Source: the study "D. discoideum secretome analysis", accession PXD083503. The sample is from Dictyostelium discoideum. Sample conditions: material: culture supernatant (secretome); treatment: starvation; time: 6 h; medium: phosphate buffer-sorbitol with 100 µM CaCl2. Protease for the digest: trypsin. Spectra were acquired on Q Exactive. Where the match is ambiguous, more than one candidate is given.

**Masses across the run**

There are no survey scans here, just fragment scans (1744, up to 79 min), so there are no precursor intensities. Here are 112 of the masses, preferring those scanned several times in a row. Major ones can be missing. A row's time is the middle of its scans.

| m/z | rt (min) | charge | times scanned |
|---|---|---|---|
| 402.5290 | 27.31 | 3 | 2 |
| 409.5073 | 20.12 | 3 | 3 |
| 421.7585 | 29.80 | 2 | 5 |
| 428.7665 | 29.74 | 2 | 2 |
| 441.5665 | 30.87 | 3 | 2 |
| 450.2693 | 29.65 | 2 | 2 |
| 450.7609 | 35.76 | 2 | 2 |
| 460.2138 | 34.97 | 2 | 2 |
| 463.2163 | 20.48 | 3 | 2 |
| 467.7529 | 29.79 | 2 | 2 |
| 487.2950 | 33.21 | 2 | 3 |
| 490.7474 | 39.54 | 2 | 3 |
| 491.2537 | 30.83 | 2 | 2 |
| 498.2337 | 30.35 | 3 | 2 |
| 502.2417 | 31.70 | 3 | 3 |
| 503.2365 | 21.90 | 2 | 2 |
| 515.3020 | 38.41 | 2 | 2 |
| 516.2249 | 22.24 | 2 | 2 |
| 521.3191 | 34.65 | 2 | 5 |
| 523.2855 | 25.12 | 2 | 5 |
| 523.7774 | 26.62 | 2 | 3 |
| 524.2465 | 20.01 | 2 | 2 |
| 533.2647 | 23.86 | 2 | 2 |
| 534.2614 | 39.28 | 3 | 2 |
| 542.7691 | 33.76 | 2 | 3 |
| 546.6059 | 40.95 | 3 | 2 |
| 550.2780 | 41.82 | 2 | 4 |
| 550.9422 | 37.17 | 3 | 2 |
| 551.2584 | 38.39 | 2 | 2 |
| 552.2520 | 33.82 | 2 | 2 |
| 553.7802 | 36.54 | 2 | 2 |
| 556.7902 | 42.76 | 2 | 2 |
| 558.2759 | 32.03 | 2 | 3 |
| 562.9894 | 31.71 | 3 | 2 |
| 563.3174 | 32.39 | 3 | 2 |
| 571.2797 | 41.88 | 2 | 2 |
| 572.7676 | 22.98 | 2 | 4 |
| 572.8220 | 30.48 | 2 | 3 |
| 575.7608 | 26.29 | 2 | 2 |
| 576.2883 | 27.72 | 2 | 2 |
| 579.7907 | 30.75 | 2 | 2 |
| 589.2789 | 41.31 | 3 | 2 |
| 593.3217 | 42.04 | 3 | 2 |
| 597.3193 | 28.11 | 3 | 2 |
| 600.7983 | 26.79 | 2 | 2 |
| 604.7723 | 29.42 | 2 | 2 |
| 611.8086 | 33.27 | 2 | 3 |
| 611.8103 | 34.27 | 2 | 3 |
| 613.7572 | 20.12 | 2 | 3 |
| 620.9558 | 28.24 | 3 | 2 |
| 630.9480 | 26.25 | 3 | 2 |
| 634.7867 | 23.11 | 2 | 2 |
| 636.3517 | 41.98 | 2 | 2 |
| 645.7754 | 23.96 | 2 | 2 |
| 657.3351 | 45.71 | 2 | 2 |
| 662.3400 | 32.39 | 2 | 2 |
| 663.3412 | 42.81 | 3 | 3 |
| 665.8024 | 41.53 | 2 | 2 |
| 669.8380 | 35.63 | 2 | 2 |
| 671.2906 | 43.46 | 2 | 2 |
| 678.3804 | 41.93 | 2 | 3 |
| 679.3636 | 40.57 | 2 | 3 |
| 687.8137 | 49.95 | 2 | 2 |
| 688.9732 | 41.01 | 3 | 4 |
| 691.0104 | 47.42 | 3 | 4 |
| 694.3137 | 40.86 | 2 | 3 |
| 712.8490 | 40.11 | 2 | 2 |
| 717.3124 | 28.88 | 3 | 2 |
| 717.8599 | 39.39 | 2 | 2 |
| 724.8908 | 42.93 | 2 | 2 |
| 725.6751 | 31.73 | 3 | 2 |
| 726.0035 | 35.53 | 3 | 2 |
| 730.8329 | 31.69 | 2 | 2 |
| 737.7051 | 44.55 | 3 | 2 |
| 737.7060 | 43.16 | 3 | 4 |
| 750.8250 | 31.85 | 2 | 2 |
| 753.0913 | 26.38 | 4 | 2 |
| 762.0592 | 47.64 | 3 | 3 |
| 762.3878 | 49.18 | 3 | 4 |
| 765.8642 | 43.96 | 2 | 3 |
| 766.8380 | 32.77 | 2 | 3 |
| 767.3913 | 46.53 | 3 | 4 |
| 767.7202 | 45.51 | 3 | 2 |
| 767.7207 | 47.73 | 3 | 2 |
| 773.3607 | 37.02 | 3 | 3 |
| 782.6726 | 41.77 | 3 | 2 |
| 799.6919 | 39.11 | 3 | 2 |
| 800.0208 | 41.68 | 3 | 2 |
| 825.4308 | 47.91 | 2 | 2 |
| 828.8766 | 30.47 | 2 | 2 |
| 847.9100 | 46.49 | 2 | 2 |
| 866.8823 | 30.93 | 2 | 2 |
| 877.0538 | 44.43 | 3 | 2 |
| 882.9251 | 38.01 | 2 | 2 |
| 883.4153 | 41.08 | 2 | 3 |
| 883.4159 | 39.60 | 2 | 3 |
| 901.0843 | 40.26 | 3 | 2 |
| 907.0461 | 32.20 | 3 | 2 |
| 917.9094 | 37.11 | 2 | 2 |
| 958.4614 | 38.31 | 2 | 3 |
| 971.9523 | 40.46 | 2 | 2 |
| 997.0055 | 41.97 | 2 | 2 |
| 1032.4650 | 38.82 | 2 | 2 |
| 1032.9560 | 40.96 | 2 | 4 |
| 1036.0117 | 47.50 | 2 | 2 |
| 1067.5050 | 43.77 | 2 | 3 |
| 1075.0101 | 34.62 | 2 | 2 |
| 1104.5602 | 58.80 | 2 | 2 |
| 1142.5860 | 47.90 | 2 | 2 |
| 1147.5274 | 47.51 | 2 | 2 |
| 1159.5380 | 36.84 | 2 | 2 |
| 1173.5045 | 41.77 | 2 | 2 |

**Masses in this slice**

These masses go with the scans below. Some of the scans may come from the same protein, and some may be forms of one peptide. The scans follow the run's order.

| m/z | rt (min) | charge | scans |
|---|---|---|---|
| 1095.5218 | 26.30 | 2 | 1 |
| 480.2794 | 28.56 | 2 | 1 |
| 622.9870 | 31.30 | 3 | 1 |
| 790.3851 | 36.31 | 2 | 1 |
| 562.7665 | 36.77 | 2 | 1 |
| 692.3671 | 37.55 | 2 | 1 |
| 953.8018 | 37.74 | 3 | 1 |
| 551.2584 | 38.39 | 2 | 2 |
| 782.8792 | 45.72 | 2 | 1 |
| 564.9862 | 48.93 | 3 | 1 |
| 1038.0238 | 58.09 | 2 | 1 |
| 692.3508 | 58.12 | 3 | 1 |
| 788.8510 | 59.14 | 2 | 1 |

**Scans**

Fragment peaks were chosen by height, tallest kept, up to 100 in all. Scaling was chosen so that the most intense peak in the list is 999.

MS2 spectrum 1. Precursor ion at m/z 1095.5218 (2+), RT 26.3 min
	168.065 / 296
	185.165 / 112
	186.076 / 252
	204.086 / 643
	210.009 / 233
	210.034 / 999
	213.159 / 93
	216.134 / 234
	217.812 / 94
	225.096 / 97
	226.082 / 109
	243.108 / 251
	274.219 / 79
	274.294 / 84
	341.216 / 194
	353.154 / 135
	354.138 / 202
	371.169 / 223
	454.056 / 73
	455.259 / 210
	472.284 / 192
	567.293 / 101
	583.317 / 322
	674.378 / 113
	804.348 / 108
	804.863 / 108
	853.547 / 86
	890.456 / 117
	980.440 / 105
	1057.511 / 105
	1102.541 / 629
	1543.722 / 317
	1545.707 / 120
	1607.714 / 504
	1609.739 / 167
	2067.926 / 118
Shortlist:
1) IVQNQPSSSM[Oxidation]PDTDTQNLAK: probable
Peak annotations:
y6 674.378
y8 890.456
y10 1102.541
y15 1607.714
b2 213.159
b3 341.216
b4 455.259
b5 583.317
y15-CH4SO 1543.722
y18-H2O++ 980.440
a2 185.165

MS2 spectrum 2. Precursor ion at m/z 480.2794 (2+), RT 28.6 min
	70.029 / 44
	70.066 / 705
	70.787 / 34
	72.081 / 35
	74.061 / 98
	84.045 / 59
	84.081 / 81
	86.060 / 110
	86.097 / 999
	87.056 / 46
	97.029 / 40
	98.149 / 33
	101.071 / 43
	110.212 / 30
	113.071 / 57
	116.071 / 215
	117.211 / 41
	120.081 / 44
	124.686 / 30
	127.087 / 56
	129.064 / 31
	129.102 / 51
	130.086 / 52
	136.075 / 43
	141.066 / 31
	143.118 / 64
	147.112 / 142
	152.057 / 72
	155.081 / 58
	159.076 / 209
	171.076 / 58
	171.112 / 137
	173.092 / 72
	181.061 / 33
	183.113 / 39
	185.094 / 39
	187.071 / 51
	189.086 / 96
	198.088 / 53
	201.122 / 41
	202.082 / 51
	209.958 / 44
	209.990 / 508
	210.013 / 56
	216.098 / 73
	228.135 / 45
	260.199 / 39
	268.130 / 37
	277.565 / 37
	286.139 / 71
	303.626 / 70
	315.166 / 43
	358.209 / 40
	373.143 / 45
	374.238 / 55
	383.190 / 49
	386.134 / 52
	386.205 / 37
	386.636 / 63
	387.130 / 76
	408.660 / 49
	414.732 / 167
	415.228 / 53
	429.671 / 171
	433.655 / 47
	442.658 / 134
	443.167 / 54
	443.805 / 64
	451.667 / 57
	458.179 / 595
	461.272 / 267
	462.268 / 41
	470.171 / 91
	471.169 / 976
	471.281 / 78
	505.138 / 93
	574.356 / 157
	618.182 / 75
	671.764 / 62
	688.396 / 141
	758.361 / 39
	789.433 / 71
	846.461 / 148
Shortlist:
1) LGTNISNLK: confident
Peak annotations:
y1 147.112
y2 260.199
y3 374.238
y4 461.272
y5 574.356
y6 688.396
y7 789.433
y8 846.461
b2 171.112
b4 386.205
y1-H2O 129.102
y1-NH3 130.086
y8-H2O++ 414.732
y8-NH3++ 415.228
a2 143.118
a4 358.209
precursor-H2O++ 471.281
internal-NIS 315.166
Imm-T 74.061
Imm-K-NH3 84.081
Imm-L/I 86.097
Imm-N 87.056

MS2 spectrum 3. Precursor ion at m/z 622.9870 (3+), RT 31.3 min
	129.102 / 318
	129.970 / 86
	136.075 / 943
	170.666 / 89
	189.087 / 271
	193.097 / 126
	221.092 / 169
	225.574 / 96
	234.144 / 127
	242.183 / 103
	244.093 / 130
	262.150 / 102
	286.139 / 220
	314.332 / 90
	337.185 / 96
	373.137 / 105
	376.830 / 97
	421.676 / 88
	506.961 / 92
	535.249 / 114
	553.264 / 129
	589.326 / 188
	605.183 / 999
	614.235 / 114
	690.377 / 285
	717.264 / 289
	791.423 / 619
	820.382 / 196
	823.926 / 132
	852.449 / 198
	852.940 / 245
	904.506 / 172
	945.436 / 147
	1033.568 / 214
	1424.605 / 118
Shortlist:
1) YGNEEIKEITTNQLSK: confident
Peak annotations:
y2 234.144
y5 589.326
y6 690.377
y7 791.423
y8 904.506
y9 1033.568
y14++ 823.926
y15++ 852.449
b2 221.092
y1-H2O 129.102
y6-NH3++ 337.185
b8-H2O 945.436
a2 193.097
internal-NE 244.093
internal-NEE 373.137
Imm-Y 136.075

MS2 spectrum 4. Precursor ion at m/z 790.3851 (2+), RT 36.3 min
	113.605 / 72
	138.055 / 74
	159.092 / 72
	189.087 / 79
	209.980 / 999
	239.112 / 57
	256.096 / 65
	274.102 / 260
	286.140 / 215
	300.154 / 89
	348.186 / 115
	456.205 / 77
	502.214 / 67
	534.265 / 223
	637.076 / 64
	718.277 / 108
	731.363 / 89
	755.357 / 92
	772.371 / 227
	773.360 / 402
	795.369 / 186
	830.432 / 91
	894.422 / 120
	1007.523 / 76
Shortlist:
1) TGDIDALVSAM[Oxidation]NGATK: probable
Peak annotations:
y8 795.369
y9 894.422
y10 1007.523
b3 274.102
b5 502.214
y9-CH4SO 830.432
y15-NH3++ 731.363
b3-H2O 256.096
internal-GDI 286.140
internal-IDA 300.154

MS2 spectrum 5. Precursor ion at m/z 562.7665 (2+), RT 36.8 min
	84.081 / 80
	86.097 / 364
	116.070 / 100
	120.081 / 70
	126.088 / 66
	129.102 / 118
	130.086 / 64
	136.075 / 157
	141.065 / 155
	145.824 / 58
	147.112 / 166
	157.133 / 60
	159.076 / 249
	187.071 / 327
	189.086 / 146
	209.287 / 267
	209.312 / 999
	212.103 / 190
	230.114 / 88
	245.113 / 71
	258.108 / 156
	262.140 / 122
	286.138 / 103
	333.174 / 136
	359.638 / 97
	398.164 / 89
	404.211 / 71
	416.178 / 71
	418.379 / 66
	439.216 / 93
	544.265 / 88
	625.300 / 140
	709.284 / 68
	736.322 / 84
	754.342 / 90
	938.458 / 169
Shortlist:
1) GEALEWYEK: confident
Peak annotations:
y1 147.112
y3 439.216
y4 625.300
y5 754.342
y7 938.458
b2 187.071
b3 258.108
y1-H2O 129.102
y1-NH3 130.086
y5-H2O 736.322
a2 159.076
a3 230.114
Imm-K-NH3 84.081
Imm-L/I 86.097
Imm-Y 136.075

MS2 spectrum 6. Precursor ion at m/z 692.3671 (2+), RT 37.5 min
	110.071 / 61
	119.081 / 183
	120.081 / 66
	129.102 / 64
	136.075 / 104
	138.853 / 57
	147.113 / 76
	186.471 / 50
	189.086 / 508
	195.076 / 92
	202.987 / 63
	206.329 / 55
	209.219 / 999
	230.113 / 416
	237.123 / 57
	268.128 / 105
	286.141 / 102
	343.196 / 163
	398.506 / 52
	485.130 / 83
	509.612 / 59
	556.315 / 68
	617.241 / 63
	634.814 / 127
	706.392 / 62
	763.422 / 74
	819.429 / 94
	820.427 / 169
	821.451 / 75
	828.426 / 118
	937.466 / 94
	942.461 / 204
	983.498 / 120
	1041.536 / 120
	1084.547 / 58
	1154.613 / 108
Shortlist:
1) TQLVNGTNYFVK: confident
Peak annotations:
y1 147.113
y8 942.461
y9 1041.536
y10 1154.613
b2 230.113
b3 343.196
b5 556.315
b8 828.426
y1-H2O 129.102
Imm-F 120.081
Imm-Y 136.075

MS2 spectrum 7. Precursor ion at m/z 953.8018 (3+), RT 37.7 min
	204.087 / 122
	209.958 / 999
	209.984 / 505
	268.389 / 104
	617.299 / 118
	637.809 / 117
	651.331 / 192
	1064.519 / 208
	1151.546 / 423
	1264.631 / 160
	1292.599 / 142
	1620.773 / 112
Shortlist:
1) AADTEYIRDGTVTTTISANDITQSSTK: possible
Peak annotations:
y6 651.331
y10 1064.519
y11 1151.546
y12 1264.631
b12 1292.599
b12-H2O++ 637.809

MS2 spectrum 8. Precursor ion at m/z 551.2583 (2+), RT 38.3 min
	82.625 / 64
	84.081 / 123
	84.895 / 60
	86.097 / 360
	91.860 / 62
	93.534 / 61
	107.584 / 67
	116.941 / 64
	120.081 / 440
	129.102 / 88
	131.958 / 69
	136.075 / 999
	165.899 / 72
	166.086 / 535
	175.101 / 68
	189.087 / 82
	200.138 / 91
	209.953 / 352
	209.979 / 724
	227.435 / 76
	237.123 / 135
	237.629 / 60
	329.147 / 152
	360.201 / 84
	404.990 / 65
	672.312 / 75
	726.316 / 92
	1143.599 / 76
Shortlist:
1) AKDDEITYF: confident
Peak annotations:
y1 166.086
y2 329.147
b2 200.138
b6 672.312
Imm-K-NH3 84.081
Imm-L/I 86.097
Imm-F 120.081
Imm-Y 136.075

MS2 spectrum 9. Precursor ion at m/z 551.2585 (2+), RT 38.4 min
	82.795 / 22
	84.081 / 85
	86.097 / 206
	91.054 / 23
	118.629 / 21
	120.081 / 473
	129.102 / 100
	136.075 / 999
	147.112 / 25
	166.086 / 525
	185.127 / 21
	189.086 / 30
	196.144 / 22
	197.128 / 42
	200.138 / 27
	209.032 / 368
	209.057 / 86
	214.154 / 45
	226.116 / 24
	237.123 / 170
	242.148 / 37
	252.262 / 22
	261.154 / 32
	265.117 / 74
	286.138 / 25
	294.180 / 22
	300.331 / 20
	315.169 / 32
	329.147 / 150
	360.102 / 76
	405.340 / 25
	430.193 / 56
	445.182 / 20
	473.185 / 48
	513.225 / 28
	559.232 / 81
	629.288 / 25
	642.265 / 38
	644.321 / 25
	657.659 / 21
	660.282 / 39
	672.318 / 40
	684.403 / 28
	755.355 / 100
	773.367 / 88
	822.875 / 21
Same precursor as scan 8 and at about the same time. Recurring here: that scan's b2, b6, y1 and y2.
Shortlist:
1) AKDDEITYF: confident
Peak annotations:
y1 166.086
y2 329.147
b2 200.138
b3 315.169
b4 430.193
b5 559.232
b6 672.318
b7 773.367
b7-H2O 755.355
a6 644.321
internal-TY-CO 237.123
internal-TY 265.117
internal-DDE 360.102
internal-DDEI 473.185
Imm-K-NH3 84.081
Imm-L/I 86.097
Imm-F 120.081
Imm-Y 136.075

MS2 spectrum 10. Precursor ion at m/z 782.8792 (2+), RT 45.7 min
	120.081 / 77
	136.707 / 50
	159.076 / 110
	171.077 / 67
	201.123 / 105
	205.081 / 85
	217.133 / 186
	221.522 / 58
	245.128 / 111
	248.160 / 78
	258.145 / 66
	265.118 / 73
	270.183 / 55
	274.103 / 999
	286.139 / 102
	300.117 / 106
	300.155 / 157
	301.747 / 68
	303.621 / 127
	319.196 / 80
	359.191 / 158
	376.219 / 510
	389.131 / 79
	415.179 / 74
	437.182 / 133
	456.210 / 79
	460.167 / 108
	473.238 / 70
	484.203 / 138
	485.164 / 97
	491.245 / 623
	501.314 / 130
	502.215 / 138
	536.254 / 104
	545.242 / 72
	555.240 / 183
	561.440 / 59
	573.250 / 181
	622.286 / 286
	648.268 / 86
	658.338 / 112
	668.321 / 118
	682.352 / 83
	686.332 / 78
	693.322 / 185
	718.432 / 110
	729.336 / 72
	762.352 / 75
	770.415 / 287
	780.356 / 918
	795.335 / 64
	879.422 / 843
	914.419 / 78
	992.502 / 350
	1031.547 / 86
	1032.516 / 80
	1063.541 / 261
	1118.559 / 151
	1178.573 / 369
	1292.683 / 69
Against scan 4, the neutral mass is about 15.01 Da lighter. The peaks in common include scan 4's b3 and b5. Moved by the same mass: that scan's y8 to 780.356, y9 to 879.422, y10 to 992.502.
Shortlist:
1) TGDIDALVSAMN[Deamidated]GATK: confident
Peak annotations:
y2 248.160
y3 319.196
y4 376.219
y5 491.245
y6 622.286
y7 693.322
y8 780.356
y9 879.422
y10 992.502
y11 1063.541
y12 1178.573
b2 159.076
b3 274.103
b5 502.215
b6 573.250
b7 686.332
y4-NH3 359.191
y5-H2O 473.238
y8-H2O 762.352
b5-H2O 484.203
b6-H2O 555.240
b7-H2O 668.321
a7 658.338
internal-VSA 258.145
internal-GDI 286.139
internal-IDA 300.155
internal-DIDA 415.179

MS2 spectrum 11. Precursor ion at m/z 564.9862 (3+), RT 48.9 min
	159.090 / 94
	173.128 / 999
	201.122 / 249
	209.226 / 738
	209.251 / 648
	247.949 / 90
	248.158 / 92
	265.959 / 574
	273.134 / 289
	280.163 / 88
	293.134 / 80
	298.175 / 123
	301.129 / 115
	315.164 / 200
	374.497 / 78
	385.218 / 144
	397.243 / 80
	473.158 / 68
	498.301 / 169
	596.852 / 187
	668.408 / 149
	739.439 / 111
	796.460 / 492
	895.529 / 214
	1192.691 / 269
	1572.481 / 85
Shortlist:
1) SINWPSLVGAGILHTK: confident
Peak annotations:
y2 248.158
y3 385.218
y4 498.301
y6 668.408
y7 739.439
y8 796.460
y9 895.529
y12 1192.691
y12++ 596.852
b2 201.122
b3 315.164
a2 173.128
internal-NW-CO 273.134
internal-PSL-H2O 280.163
internal-PSL 298.175
internal-NW 301.129
internal-PSLV 397.243
Imm-W 159.090

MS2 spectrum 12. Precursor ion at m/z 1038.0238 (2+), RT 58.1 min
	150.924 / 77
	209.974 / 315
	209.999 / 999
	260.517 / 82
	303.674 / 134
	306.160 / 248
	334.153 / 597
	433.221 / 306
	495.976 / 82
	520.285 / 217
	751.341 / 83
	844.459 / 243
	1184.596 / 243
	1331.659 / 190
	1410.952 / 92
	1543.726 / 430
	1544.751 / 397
Shortlist:
1) WFVVPDFPNEPQVPFTR: probable
Peak annotations:
y4 520.285
y7 844.459
y10 1184.596
y11 1331.659
y13 1543.726
b2 334.153
b3 433.221
a2 306.160

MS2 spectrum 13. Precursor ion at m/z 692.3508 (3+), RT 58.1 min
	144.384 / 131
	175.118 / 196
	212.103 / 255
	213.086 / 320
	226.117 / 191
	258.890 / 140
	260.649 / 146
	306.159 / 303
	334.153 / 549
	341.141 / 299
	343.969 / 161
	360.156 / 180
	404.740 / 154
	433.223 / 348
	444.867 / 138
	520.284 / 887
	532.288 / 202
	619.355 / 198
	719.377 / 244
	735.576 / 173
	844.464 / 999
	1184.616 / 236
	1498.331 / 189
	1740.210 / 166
Same neutral mass as scan 12, at another charge and at about the same time. The peaks in common include that scan's b2, b3, y4, y7 and y10.
Shortlist:
1) WFVVPDFPNEPQVPFTR: confident
Peak annotations:
y1 175.118
y4 520.284
y4++ 260.649
y5 619.355
y7 844.464
y10 1184.616
b2 334.153
b3 433.223
b4 532.288
a2 306.159
internal-PN 212.103
internal-PD 213.086
internal-PQ 226.117
internal-PDF 360.156

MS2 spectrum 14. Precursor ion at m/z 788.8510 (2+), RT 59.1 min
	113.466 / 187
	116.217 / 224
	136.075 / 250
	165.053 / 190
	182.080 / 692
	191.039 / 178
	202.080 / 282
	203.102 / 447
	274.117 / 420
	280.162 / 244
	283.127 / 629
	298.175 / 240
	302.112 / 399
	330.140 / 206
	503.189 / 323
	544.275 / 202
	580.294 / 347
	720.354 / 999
Shortlist:
1) DWNSPYSFPVTTY: probable
Peak annotations:
y1 182.080
y2 283.127
y5 580.294
b2 302.112
b4 503.189
a2 274.117
internal-NS 202.080
internal-TT 203.102
internal-PVT-H2O 280.162
internal-PVT 298.175
Imm-Y 136.075

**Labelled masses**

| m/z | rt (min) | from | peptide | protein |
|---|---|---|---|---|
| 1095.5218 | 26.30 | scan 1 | IVQNQPSSSM[Oxidation]PDTDTQNLAK | pldZ |
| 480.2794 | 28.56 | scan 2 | LGTNISNLK | cpiB |
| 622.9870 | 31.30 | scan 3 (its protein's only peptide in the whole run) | YGNEEIKEITTNQLSK | CMP/dCMP-type deaminase domain-containing protein (Q54M63) (rests on one peptide) |
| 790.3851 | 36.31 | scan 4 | TGDIDALVSAM[Oxidation]NGATK | pldZ |
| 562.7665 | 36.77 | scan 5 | GEALEWYEK | DD3-3 |
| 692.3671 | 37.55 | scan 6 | TQLVNGTNYFVK | cpiB |
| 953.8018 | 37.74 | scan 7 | AADTEYIRDGTVTTTISANDITQSSTK (uncertain) | DD3-3, if the peptide is right |
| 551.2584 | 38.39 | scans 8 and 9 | AKDDEITYF | cpiB |
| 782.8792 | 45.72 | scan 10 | TGDIDALVSAMN[Deamidated]GATK | pldZ |
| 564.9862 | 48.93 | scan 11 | SINWPSLVGAGILHTK | pldZ |
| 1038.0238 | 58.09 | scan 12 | WFVVPDFPNEPQVPFTR | pldZ |
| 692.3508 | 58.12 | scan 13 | WFVVPDFPNEPQVPFTR | pldZ |
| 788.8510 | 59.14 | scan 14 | DWNSPYSFPVTTY | pldZ |

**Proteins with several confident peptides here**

- Scans 1, 4, 10, 11, 12, 13 and 14: 5 peptides of Phospholipase D Z (pldZ, Q54SA1). These scans cover residues 114-133, 140-155, 257-272, 343-359 and 410-422 of its 422 residues.
- Scans 2, 6, 8 and 9: 3 peptides of Cystatin-A2 (cpiB, Q65YR7). These scans cover residues 32-40, 46-57 and 87-95 of its 95 residues.